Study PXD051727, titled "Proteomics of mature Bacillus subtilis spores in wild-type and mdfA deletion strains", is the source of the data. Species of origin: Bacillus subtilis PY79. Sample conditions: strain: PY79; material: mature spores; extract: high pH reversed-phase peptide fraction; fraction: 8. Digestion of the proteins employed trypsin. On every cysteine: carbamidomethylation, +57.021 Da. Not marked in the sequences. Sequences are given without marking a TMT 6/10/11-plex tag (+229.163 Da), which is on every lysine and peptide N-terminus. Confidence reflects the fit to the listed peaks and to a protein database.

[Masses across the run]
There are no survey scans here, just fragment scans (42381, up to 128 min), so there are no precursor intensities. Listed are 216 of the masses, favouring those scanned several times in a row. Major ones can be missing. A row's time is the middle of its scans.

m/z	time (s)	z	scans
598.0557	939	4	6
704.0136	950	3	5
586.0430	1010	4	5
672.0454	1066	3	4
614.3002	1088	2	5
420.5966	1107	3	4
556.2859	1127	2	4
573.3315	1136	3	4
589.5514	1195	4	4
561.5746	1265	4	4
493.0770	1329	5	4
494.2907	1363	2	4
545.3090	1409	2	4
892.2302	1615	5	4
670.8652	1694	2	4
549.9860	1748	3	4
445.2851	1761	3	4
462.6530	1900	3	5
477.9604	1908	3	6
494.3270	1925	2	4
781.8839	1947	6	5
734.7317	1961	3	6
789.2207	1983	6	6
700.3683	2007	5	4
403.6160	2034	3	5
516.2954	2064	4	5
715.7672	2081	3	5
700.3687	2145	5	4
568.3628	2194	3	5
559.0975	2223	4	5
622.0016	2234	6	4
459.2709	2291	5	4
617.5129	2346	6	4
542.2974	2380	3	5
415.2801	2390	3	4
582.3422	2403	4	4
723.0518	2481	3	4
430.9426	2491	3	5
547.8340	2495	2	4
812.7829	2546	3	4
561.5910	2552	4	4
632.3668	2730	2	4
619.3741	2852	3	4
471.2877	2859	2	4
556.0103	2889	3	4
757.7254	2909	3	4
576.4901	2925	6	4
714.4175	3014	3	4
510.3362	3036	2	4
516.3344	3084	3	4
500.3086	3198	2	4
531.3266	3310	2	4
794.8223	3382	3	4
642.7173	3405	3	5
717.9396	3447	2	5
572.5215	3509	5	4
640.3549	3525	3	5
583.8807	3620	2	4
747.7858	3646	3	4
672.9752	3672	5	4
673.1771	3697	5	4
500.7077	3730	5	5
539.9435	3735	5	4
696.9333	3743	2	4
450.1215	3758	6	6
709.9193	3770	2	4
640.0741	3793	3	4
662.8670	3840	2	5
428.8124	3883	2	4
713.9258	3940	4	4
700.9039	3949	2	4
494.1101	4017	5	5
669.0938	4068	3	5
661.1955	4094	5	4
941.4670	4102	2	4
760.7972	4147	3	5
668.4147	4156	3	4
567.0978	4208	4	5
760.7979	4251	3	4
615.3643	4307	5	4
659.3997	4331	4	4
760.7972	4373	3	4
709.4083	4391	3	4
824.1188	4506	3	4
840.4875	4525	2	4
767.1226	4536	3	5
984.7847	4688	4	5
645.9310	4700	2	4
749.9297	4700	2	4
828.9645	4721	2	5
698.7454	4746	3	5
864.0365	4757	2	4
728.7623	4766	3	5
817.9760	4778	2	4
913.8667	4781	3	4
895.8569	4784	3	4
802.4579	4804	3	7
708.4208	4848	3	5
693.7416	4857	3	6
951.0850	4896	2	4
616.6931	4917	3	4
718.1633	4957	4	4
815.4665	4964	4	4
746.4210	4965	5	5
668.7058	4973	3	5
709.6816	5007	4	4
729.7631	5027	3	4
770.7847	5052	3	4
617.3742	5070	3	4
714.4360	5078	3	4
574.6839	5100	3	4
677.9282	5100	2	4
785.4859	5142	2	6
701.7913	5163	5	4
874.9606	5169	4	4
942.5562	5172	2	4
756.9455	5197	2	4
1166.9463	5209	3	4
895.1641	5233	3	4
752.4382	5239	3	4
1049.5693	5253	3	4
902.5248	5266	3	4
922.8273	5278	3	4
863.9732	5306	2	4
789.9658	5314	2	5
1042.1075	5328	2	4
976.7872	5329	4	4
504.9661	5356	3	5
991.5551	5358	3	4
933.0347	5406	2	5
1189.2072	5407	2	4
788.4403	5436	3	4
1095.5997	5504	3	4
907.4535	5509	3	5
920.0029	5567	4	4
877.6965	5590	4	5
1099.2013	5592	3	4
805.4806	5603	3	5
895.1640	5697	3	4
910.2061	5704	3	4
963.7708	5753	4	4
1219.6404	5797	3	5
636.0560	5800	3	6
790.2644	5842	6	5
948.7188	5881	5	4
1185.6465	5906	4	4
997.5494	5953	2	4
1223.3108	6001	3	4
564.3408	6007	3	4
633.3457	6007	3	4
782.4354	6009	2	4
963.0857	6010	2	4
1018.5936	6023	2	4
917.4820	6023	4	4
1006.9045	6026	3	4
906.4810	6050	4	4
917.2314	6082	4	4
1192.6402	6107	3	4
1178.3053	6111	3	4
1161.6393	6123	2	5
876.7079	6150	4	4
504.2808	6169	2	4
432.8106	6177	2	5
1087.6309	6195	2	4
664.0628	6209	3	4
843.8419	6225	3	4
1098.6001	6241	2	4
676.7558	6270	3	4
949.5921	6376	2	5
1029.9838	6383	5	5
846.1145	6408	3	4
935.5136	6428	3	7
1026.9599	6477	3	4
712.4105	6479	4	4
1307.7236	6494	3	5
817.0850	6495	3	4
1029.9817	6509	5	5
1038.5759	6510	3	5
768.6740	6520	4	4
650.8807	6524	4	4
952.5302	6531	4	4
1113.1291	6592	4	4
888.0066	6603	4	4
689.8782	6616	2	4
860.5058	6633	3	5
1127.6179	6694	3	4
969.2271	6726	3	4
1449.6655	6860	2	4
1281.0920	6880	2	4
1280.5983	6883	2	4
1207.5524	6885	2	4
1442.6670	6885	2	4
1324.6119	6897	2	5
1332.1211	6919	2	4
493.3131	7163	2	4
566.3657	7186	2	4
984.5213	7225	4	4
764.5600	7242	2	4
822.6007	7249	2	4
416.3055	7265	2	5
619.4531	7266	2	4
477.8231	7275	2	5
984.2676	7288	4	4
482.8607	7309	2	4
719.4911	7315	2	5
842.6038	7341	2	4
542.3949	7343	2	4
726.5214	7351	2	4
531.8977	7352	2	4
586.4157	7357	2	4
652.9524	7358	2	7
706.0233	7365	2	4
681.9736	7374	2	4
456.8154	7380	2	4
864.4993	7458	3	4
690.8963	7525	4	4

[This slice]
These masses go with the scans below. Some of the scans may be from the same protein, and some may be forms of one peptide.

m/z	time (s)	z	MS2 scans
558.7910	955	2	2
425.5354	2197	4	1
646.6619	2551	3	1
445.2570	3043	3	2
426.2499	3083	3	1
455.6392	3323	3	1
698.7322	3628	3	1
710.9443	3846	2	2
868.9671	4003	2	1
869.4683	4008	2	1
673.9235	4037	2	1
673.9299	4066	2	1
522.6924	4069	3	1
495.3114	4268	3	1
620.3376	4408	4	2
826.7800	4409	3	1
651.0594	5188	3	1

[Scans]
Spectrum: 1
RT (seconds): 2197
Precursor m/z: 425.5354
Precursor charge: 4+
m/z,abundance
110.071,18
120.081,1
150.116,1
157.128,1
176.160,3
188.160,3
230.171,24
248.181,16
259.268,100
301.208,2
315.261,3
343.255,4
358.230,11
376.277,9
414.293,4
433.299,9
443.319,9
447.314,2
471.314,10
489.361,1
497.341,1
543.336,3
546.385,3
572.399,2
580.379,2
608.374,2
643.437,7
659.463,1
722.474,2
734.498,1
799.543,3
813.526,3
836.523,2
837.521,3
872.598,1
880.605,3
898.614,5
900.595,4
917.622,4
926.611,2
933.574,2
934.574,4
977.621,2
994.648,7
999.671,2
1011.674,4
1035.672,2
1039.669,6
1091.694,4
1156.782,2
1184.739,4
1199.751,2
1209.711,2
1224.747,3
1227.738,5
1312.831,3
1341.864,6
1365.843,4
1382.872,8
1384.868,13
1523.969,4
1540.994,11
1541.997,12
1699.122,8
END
Assignment: LAEKRPLGK (90%)
Peak labels: 230.171 is cleaved tag; 315.261 is a1; 343.255 is b1; 376.277 is y1; 414.293 is b2; 433.299 is y2; 543.336 is b3; 546.385 is y3; 643.437 is y4; 799.543 is y5; 872.598 is a4; 900.595 is b4; 1039.669 is b5-NH3; 1699.122 is prec

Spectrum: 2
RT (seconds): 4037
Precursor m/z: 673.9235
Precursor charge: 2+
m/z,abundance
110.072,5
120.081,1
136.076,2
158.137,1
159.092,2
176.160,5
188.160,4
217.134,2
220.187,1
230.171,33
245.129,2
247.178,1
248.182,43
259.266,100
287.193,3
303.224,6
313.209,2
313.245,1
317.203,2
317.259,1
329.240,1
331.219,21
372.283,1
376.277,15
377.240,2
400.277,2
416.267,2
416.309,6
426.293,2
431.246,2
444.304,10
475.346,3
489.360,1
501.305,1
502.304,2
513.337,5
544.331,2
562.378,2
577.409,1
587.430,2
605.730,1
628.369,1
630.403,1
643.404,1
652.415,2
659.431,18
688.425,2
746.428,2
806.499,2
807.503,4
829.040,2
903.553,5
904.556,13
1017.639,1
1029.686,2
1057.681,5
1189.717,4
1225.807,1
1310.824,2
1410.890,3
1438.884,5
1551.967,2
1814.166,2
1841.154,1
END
Assignment: TIPFPSVK (99%)
Peak labels: 120.081 is imm. F; 230.171 is cleaved tag; 303.224 is a1; 331.219 is b1; 376.277 is y1; 416.309 is a2; 426.293 is b2-H2O; 444.304 is b2; 475.346 is y2; 562.378 is y3; 659.431 is y4; 688.425 is b4; 806.499 is y5; 903.553 is y6

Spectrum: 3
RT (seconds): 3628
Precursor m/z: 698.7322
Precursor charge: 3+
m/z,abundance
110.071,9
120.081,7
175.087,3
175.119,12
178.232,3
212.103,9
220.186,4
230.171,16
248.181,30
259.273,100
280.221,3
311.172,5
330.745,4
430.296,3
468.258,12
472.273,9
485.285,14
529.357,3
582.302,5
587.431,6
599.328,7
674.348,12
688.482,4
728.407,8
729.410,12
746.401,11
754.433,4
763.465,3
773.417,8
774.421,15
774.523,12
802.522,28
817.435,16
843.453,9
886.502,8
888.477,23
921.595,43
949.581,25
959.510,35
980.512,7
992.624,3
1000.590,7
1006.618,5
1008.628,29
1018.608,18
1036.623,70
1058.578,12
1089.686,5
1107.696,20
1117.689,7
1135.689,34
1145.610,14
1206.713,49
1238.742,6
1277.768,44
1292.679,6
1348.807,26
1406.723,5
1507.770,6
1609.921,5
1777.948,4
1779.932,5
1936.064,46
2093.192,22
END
Assignment: KTNFSVAAAFNPNVR (99%)
Peak labels: 120.081 is imm. F; 175.119 is y1; 212.103 is int(NP); 230.171 is cleaved tag; 311.172 is int(PNV); 468.258 is y4-NH3; 485.285 is y4; 582.302 is y5-NH3; 587.431 is b1; 599.328 is y5; 688.482 is b2; 746.401 is y6; 774.523 is a3; 802.522 is b3; 817.435 is y7; 888.477 is y8; 959.510 is y9; 1008.628 is a5; 1018.608 is b5-H2O; 1036.623 is b5; 1058.578 is y10; 1107.696 is a6; 1117.689 is b6-H2O; 1135.689 is b6; 1145.610 is y11; 1277.768 is b8; 1292.679 is y12; 1348.807 is b9; 1406.723 is y13; 1507.770 is y14; 1609.921 is b11

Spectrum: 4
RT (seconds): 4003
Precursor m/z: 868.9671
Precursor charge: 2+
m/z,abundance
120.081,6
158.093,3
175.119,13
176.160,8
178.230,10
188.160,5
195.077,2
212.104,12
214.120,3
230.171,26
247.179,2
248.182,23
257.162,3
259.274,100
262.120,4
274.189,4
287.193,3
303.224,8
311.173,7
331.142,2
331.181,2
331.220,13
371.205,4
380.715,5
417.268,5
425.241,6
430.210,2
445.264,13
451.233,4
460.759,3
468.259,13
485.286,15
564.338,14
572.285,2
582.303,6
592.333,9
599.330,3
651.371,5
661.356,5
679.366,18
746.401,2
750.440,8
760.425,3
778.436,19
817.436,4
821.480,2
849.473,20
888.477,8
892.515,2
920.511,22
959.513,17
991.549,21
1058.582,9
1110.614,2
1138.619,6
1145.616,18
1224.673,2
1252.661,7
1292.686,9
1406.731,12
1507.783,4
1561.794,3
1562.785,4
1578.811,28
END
Relative to scan 3, this peptide measures about 357.26 Da lighter. Shared peaks include scan 3's y6, y7, y8, y9, y10, y11, y12 and y13. Moved by the same mass: scan 3's b2 to 331.220 (b1 here), b3 to 445.264 (b2 here), b5 to 679.366 (b4 here), b6 to 778.436 (b5 here), b8 to 920.511 (b7 here).
Assignment: TNFSVAAAFNPNVR (99%)
Peak labels: 120.081 is imm. F; 158.093 is y1-NH3; 175.119 is y1; 212.104 is int(NP); 214.120 is int(NV); 230.171 is cleaved tag; 257.162 is y2-NH3; 262.120 is int(NF); 274.189 is y2; 303.224 is a1; 311.173 is int(PNV); 331.220 is b1; 371.205 is y3-NH3; 417.268 is a2; 430.210 is int(AFNP); 445.264 is b2; 468.259 is y4-NH3; 485.286 is y4; 564.338 is a3; 582.303 is y5-NH3; 592.333 is b3; 599.330 is y5; 651.371 is a4; 661.356 is b4-H2O; 679.366 is b4; 746.401 is y6; 750.440 is a5; 760.425 is b5-H2O; 778.436 is b5; 817.436 is y7; 821.480 is a6; 849.473 is b6; 888.477 is y8; 892.515 is a7; 920.511 is b7; 959.513 is y9; 991.549 is b8; 1058.582 is y10; 1138.619 is b9; 1145.616 is y11; 1224.673 is a10; 1252.661 is b10; 1292.686 is y12; 1406.731 is y13

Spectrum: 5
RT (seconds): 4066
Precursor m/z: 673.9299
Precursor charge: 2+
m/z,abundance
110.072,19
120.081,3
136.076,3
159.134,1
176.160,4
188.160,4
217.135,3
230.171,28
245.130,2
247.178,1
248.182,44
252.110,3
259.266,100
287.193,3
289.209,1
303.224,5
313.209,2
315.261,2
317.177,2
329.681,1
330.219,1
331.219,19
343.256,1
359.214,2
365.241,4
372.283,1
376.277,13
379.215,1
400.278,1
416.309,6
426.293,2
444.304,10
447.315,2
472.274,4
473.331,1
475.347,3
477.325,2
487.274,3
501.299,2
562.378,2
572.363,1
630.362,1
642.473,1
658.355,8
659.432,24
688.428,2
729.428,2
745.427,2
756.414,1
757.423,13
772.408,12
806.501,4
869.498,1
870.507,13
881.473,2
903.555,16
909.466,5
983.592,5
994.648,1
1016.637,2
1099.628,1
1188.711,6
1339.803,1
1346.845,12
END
The same precursor as scan 2 and at about the same time. Recurring here: that scan's b2, b4, y1, y2, y3, y4, y5 and y6.
Assignment: TIPFPSVK (90%)
Peak labels: 120.081 is imm. F; 230.171 is cleaved tag; 303.224 is a1; 330.219 is y4 2+; 331.219 is b1; 376.277 is y1; 416.309 is a2; 426.293 is b2-H2O; 444.304 is b2; 475.347 is y2; 562.378 is y3; 659.432 is y4; 688.428 is b4; 806.501 is y5; 903.555 is y6; 1016.637 is y7; 1346.845 is prec

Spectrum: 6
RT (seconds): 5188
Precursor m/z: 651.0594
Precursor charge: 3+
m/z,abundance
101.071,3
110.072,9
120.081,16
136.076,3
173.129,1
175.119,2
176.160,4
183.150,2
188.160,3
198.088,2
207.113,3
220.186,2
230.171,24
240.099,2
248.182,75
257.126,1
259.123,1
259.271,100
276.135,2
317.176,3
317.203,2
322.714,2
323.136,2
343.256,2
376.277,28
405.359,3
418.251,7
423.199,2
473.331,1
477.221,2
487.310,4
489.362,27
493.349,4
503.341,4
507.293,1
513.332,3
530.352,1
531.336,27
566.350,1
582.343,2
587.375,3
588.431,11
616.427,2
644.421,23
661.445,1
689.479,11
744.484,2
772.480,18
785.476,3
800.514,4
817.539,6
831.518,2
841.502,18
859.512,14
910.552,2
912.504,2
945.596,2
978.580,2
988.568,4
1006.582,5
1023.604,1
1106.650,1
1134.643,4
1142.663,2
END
Assignment: STIIQSFQQTVLK (99%)
Peak labels: 101.071 is imm. Q; 120.081 is imm. F; 230.171 is cleaved tag; 257.126 is int(QQ); 276.135 is int(FQ); 317.203 is b1; 376.277 is y1; 418.251 is b2; 489.362 is y2; 503.341 is a3; 531.336 is b3; 588.431 is y3; 616.427 is a4; 644.421 is b4; 689.479 is y4; 744.484 is a5; 772.480 is b5; 800.514 is y5-NH3; 817.539 is y5; 831.518 is a6; 841.502 is b6-H2O; 859.512 is b6; 945.596 is y6; 978.580 is a7; 988.568 is b7-H2O; 1006.582 is b7; 1106.650 is a8; 1134.643 is b8

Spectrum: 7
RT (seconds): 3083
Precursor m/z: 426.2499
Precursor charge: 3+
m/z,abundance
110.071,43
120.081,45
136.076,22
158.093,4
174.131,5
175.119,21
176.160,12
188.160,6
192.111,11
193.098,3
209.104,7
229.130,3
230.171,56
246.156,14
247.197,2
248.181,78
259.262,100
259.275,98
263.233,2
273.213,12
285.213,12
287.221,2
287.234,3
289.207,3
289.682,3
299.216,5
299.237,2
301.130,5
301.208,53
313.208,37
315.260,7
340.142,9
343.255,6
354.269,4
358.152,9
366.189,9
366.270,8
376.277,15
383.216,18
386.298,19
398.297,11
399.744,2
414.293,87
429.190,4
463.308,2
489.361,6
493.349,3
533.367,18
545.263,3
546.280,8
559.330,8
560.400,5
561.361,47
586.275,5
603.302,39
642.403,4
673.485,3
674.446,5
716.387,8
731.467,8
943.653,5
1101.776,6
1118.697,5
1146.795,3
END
Assignment: ALFLGYHAR (99%)
Peak labels: 110.071 is imm. H; 120.081 is imm. F; 136.076 is imm. Y; 158.093 is y1-NH3; 175.119 is y1; 192.111 is y3 2+; 209.104 is int(HA); 229.130 is y2-NH3; 230.171 is cleaved tag; 246.156 is y2; 273.213 is a1; 301.130 is int(YH); 301.208 is b1; 358.152 is int(GYH); 366.189 is y3-NH3; 383.216 is y3; 386.298 is a2; 414.293 is b2; 429.190 is int(GYHA); 533.367 is a3; 546.280 is y4; 561.361 is b3; 586.275 is y5-NH3; 603.302 is y5; 674.446 is b4; 716.387 is y6; 731.467 is b5

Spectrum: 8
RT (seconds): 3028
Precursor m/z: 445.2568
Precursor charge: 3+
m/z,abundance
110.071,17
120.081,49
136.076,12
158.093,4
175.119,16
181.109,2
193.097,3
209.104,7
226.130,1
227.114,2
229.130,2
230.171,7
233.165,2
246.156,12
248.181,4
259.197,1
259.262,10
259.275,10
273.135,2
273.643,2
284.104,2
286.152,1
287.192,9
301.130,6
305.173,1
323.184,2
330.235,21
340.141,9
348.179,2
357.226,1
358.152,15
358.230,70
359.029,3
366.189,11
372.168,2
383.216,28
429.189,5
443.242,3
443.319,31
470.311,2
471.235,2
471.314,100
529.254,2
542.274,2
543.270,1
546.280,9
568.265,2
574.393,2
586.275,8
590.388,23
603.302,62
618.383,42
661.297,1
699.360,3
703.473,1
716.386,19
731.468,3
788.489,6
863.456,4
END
Against scan 7, the neutral mass is about 57.02 Da heavier. Recurring here: scan 7's y1, y2, y3, y4, y5 and y6. Moved by the same mass: scan 7's b1 to 358.230 (b2 here), b2 to 471.314 (b3 here), b3 to 618.383 (b4 here), b4 to 731.468 (b5 here), b5 to 788.489 (b6 here).
Assignment: GALFLGYHAR (99%)
Peak labels: 110.071 is imm. H; 120.081 is imm. F; 136.076 is imm. Y; 158.093 is y1-NH3; 175.119 is y1; 181.109 is int(HA-CO); 209.104 is int(HA); 229.130 is y2-NH3; 230.171 is cleaved tag; 246.156 is y2; 259.197 is a1; 273.135 is int(YH-CO); 273.643 is y4 2+; 287.192 is b1; 301.130 is int(YH); 330.235 is a2; 358.152 is int(GYH); 358.230 is b2; 366.189 is y3-NH3; 372.168 is int(YHA); 383.216 is y3; 429.189 is int(GYHA); 443.319 is a3; 471.235 is int(LGYH); 471.314 is b3; 529.254 is y4-NH3; 546.280 is y4; 586.275 is y5-NH3; 590.388 is a4; 603.302 is y5; 618.383 is b4; 699.360 is y6-NH3; 703.473 is a5; 716.386 is y6; 731.468 is b5; 788.489 is b6; 863.456 is y7

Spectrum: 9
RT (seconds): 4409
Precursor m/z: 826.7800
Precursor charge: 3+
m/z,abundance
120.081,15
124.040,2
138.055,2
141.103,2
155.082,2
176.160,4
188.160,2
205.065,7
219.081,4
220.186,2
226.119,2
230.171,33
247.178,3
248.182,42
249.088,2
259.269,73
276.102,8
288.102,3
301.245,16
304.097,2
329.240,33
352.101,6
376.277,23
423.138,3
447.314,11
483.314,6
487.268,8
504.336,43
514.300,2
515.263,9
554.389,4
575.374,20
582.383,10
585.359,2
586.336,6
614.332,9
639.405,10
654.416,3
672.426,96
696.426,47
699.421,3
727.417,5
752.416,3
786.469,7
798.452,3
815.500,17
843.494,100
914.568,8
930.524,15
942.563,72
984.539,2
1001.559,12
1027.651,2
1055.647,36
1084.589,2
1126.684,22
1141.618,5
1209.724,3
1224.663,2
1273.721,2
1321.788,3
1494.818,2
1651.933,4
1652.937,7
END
Assignment: VPGVGGFVLAM[Oxidation]GM[Oxidation]ASGNPAGAK (99%)
Peak labels: 120.081 is imm. F; 155.082 is int(PG); 205.065 is int(M[Oxidation]G); 219.081 is int(AM[Oxidation]); 226.119 is int(PAG); 230.171 is cleaved tag; 276.102 is int(AM[Oxidation]G); 301.245 is a1; 329.240 is b1; 352.101 is int(M[Oxidation]GM[Oxidation]); 376.277 is y1; 423.138 is int(AM[Oxidation]GM[Oxidation]); 447.314 is y2; 483.314 is b3; 504.336 is y3; 515.263 is int(PGVGGF); 554.389 is a4; 575.374 is y4; 582.383 is b4; 639.405 is b5; 672.426 is y5; 696.426 is b6; 786.469 is y6; 815.500 is a7; 843.494 is b7; 914.568 is a8; 930.524 is y8; 942.563 is b8; 984.539 is y9-NH3; 1001.559 is y9; 1027.651 is a9; 1055.647 is b9; 1126.684 is b10; 1141.618 is y11-CH4SO; 1209.724 is b11-CH4SO; 1273.721 is b11

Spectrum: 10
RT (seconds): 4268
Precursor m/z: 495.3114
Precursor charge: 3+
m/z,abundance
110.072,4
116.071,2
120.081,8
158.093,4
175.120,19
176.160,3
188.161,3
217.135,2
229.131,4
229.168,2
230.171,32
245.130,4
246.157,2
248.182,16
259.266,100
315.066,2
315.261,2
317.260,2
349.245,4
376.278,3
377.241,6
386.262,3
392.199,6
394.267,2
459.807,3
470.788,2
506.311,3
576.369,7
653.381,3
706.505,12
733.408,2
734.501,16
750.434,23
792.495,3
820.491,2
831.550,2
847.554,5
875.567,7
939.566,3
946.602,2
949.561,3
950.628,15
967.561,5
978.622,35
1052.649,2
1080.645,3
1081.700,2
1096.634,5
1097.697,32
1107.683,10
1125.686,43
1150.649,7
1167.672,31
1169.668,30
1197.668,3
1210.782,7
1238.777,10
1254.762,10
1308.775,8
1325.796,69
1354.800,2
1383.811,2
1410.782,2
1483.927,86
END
Assignment: FKPFFIAR (99%)
Peak labels: 120.081 is imm. F; 158.093 is y1-NH3; 175.120 is y1; 229.131 is y2-NH3; 230.171 is cleaved tag; 246.157 is y2; 349.245 is a1; 377.241 is b1; 392.199 is int(PFF); 506.311 is y4; 653.381 is y5; 706.505 is a2; 733.408 is y6-NH3; 734.501 is b2; 750.434 is y6; 831.550 is b3; 950.628 is a4; 978.622 is b4; 1097.697 is a5; 1107.683 is y7; 1125.686 is b5; 1210.782 is a6; 1238.777 is b6; 1483.927 is prec

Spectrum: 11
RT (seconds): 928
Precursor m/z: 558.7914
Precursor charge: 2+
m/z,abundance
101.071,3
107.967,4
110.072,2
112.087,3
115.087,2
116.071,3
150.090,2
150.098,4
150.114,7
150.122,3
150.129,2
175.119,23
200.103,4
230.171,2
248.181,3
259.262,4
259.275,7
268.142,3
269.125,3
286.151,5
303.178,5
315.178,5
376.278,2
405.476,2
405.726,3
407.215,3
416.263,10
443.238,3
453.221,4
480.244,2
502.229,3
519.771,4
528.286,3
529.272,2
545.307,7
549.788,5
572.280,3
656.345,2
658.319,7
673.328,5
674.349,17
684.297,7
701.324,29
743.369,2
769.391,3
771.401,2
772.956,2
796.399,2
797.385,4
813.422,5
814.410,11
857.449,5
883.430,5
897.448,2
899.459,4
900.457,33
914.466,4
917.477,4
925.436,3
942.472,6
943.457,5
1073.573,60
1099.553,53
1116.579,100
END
Assignment: no confident match

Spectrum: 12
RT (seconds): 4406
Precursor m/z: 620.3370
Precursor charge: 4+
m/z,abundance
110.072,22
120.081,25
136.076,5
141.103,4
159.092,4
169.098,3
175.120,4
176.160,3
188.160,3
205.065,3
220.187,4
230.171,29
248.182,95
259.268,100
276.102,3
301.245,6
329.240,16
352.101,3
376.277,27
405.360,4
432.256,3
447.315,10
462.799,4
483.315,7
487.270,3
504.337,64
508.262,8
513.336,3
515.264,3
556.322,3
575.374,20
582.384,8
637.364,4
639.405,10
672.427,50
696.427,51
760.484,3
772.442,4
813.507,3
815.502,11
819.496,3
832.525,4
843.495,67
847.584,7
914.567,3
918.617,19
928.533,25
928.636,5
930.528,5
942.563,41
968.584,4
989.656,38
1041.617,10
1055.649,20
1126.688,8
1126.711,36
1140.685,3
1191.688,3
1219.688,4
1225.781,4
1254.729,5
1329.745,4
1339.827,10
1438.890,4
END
The same neutral mass as scan 9, at another charge and at about the same time. Recurring here: scan 9's b9, b10, y1, y2, y3, y4, y5 and y8.
Assignment: VPGVGGFVLAM[Oxidation]GM[Oxidation]ASGNPAGAK (99%)
Peak labels: 120.081 is imm. F; 141.103 is int(PA-CO); 169.098 is int(PA); 205.065 is int(M[Oxidation]G); 230.171 is cleaved tag; 276.102 is int(AM[Oxidation]G); 301.245 is a1; 329.240 is b1; 352.101 is int(M[Oxidation]GM[Oxidation]); 376.277 is y1; 447.315 is y2; 483.315 is b3; 504.337 is y3; 515.264 is int(PGVGGF); 575.374 is y4; 582.384 is b4; 639.405 is b5; 672.427 is y5; 696.427 is b6; 815.502 is a7; 843.495 is b7; 914.567 is a8; 930.528 is y8; 942.563 is b8; 1055.649 is b9; 1126.688 is b10

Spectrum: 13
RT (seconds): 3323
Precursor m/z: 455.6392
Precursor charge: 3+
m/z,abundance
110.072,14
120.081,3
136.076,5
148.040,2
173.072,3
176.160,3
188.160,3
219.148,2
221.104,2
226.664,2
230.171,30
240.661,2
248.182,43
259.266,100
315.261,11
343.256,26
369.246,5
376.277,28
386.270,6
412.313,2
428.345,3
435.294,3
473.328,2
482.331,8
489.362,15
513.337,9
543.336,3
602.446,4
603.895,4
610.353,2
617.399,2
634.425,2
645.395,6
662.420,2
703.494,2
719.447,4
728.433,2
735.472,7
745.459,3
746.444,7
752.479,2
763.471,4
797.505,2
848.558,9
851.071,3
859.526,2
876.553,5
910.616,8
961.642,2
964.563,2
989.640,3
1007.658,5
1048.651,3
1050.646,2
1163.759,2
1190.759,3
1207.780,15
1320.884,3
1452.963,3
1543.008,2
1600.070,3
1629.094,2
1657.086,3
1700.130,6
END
Assignment: RIYTLLK (99%)
Peak labels: 136.076 is imm. Y; 230.171 is cleaved tag; 376.277 is y1; 386.270 is b1; 482.331 is b2-NH3; 489.362 is y2; 602.446 is y3; 634.425 is a3; 645.395 is b3-NH3; 662.420 is b3; 703.494 is y4; 735.472 is a4; 745.459 is b4-H2O; 746.444 is b4-NH3; 763.471 is b4; 848.558 is a5; 859.526 is b5-NH3; 876.553 is b5; 961.642 is a6; 989.640 is b6

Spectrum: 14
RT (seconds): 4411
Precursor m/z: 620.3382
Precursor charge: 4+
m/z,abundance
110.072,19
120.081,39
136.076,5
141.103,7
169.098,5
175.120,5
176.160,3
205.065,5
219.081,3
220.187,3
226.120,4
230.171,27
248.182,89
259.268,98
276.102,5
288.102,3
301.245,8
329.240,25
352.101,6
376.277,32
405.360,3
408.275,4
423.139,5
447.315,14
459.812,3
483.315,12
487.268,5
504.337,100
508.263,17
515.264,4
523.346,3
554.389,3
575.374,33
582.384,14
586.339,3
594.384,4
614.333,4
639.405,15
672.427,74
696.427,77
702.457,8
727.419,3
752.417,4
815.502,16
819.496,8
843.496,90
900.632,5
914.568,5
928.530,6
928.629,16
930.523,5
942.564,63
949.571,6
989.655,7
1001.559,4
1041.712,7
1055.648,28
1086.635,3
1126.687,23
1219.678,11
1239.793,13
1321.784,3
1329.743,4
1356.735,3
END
Same precursor as scan 12 and at about the same time. The peaks in common include that scan's b9, b10, y1, y2, y3, y4, y5 and y8.
Assignment: VPGVGGFVLAM[Oxidation]GM[Oxidation]ASGNPAGAK (99%)
Peak labels: 120.081 is imm. F; 141.103 is int(PA-CO); 169.098 is int(PA); 205.065 is int(M[Oxidation]G); 219.081 is int(AM[Oxidation]); 226.120 is int(PAG); 230.171 is cleaved tag; 276.102 is int(AM[Oxidation]G); 301.245 is a1; 329.240 is b1; 352.101 is int(M[Oxidation]GM[Oxidation]); 376.277 is y1; 423.139 is int(AM[Oxidation]GM[Oxidation]); 447.315 is y2; 483.315 is b3; 504.337 is y3; 515.264 is int(PGVGGF); 554.389 is a4; 575.374 is y4; 582.384 is b4; 639.405 is b5; 672.427 is y5; 696.427 is b6; 815.502 is a7; 843.496 is b7; 914.568 is a8; 930.523 is y8; 942.564 is b8; 1001.559 is y9; 1055.648 is b9; 1126.687 is b10

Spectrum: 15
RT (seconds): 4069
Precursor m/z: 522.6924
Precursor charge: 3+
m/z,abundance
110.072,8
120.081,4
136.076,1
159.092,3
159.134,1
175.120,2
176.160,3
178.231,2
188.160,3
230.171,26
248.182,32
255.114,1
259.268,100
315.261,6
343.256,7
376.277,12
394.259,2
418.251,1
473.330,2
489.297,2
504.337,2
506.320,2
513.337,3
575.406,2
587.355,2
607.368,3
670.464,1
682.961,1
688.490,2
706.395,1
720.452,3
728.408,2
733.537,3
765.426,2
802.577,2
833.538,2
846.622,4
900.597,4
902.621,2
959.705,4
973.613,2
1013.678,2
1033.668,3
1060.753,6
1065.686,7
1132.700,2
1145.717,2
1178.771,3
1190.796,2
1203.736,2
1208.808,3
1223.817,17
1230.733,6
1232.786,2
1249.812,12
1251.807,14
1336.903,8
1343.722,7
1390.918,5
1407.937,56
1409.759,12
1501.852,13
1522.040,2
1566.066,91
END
Assignment: IYTLLKK (75%); or LYTLLKK (15%)
Peak labels under the best match: 136.076 is imm. Y; 230.171 is cleaved tag; 315.261 is a1; 343.256 is b1; 376.277 is y1; 506.320 is b2; 607.368 is b3; 720.452 is b4; 733.537 is y2; 833.538 is b5; 846.622 is y3; 959.705 is y4; 1060.753 is y5; 1190.796 is b6; 1223.817 is y6; 1566.066 is prec

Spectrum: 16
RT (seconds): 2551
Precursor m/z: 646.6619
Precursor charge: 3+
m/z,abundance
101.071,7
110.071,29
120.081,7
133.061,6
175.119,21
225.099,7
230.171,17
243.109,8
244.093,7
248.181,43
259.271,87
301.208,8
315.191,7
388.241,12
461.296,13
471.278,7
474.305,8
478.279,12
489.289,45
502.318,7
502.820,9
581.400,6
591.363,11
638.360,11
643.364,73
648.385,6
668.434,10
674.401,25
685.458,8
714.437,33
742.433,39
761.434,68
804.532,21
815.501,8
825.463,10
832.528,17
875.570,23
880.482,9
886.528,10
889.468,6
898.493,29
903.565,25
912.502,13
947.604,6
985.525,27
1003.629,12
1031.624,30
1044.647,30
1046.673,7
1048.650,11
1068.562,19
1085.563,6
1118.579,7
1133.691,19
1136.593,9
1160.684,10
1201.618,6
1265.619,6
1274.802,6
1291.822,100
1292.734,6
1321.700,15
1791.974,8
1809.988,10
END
Assignment: ASTPGVM[Oxidation]SHSM[Oxidation]IFGVR (99%)
Peak labels: 110.071 is imm. H; 120.081 is imm. F; 175.119 is y1; 230.171 is cleaved tag; 301.208 is b1; 388.241 is b2; 461.296 is a3; 471.278 is b3-H2O; 478.279 is y4; 489.289 is b3; 591.363 is y5; 643.364 is b5; 674.401 is y6-CH4SO; 714.437 is a6; 742.433 is b6; 761.434 is y7-CH4SO; 889.468 is b7; 898.493 is y8-CH4SO; 912.502 is b8-CH4SO; 985.525 is y9-CH4SO; 1136.593 is b10-CH4SO

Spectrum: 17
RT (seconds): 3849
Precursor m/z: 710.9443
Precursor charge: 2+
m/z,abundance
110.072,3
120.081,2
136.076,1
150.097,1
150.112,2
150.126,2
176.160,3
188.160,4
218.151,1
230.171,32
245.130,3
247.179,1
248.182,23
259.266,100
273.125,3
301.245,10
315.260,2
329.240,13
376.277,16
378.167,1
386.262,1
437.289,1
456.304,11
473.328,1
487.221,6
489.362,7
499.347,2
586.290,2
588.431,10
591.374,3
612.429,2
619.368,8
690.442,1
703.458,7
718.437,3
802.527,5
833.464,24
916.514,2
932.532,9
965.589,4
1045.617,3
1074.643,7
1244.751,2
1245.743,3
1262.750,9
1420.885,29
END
Assignment: FIDLDVIK (90%)
Peak labels: 120.081 is imm. F; 230.171 is cleaved tag; 376.277 is y1; 489.362 is y2; 588.431 is y3; 690.442 is a4; 703.458 is y4; 718.437 is b4; 833.464 is b5; 932.532 is b6; 1045.617 is b7; 1420.885 is prec

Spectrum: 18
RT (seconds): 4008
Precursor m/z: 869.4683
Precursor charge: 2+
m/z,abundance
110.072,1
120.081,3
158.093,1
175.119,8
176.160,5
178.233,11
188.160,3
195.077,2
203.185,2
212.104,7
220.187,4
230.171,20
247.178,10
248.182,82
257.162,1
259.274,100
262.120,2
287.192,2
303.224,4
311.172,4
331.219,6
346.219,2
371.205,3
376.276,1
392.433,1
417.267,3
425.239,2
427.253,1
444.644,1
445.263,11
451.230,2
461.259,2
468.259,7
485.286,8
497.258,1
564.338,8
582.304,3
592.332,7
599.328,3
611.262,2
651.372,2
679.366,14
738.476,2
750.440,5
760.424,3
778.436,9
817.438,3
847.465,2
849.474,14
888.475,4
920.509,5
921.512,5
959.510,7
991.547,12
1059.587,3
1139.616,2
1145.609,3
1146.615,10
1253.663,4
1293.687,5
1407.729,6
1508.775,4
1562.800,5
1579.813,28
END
Assignment: TNFSVAAAFNPNVR selected as M+1 (99%)
Peak labels: 120.081 is imm. F; 158.093 is y1-NH3; 175.119 is y1; 230.171 is cleaved tag; 257.162 is y2-NH3; 303.224 is a1; 311.172 is int(PNV); 331.219 is b1; 371.205 is y3-NH3; 417.267 is a2; 427.253 is b2-H2O; 445.263 is b2; 468.259 is y4-NH3; 485.286 is y4; 564.338 is a3; 582.304 is y5-NH3; 592.332 is b3; 599.328 is y5; 651.372 is a4; 679.366 is b4; 750.440 is a5; 760.424 is b5-H2O; 778.436 is b5; 817.438 is y7; 849.474 is b6; 888.475 is y8; 920.509 is b7; 921.512 is b7 13C; 959.510 is y9; 991.547 is b8; 1145.609 is y11; 1146.615 is y11 13C

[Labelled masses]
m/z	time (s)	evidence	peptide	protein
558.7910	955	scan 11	unknown	-
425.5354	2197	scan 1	LAEKRPLGK	ylbJ
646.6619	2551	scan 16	ASTPGVM[Oxidation]SHSM[Oxidation]IFGVR	dppA
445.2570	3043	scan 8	GALFLGYHAR	dppA
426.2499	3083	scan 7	ALFLGYHAR	dppA
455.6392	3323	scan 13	RIYTLLK	whiA
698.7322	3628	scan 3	KTNFSVAAAFNPNVR	yitJ
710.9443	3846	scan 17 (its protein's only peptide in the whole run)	FIDLDVIK	Pentapeptide containing protein (B7U5A0) (rests on one peptide)
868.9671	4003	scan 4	TNFSVAAAFNPNVR	yitJ
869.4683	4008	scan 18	TNFSVAAAFNPNVR selected as M+1	yitJ
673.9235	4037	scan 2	TIPFPSVK	ylbJ
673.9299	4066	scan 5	TIPFPSVK	ylbJ
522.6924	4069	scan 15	IYTLLKK (I or L uncertain)	whiA
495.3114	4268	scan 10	FKPFFIAR	ylbJ
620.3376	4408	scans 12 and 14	VPGVGGFVLAM[Oxidation]GM[Oxidation]ASGNPAGAK	ylbJ
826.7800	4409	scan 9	VPGVGGFVLAM[Oxidation]GM[Oxidation]ASGNPAGAK	ylbJ
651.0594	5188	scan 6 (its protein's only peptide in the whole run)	STIIQSFQQTVLK	rhaB (rests on one peptide)

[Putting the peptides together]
- Scans 1, 2, 5, 9, 10, 12 and 14: 4 peptides of Sporulation integral membrane protein YlbJ (ylbJ, O34765). These scans cover residues 81-102, 182-189, 200-208 and 322-329 of its 408 residues.
- Scans 3, 4 and 18: 2 peptides of Bifunctional homocysteine S-methyltransferase/5,10-methylenetetrahydrofolate reductase (yitJ, O06745). These scans cover residues 456-470 of its 612 residues.
- Scans 7, 8 and 16: 3 peptides of D-aminopeptidase (dppA, P26902). These scans cover residues 97-122 of its 274 residues.
- Scans 13 and 15: 2 peptides of Probable cell division protein WhiA (whiA, O06975). These scans cover residues 56-63 of its 316 residues.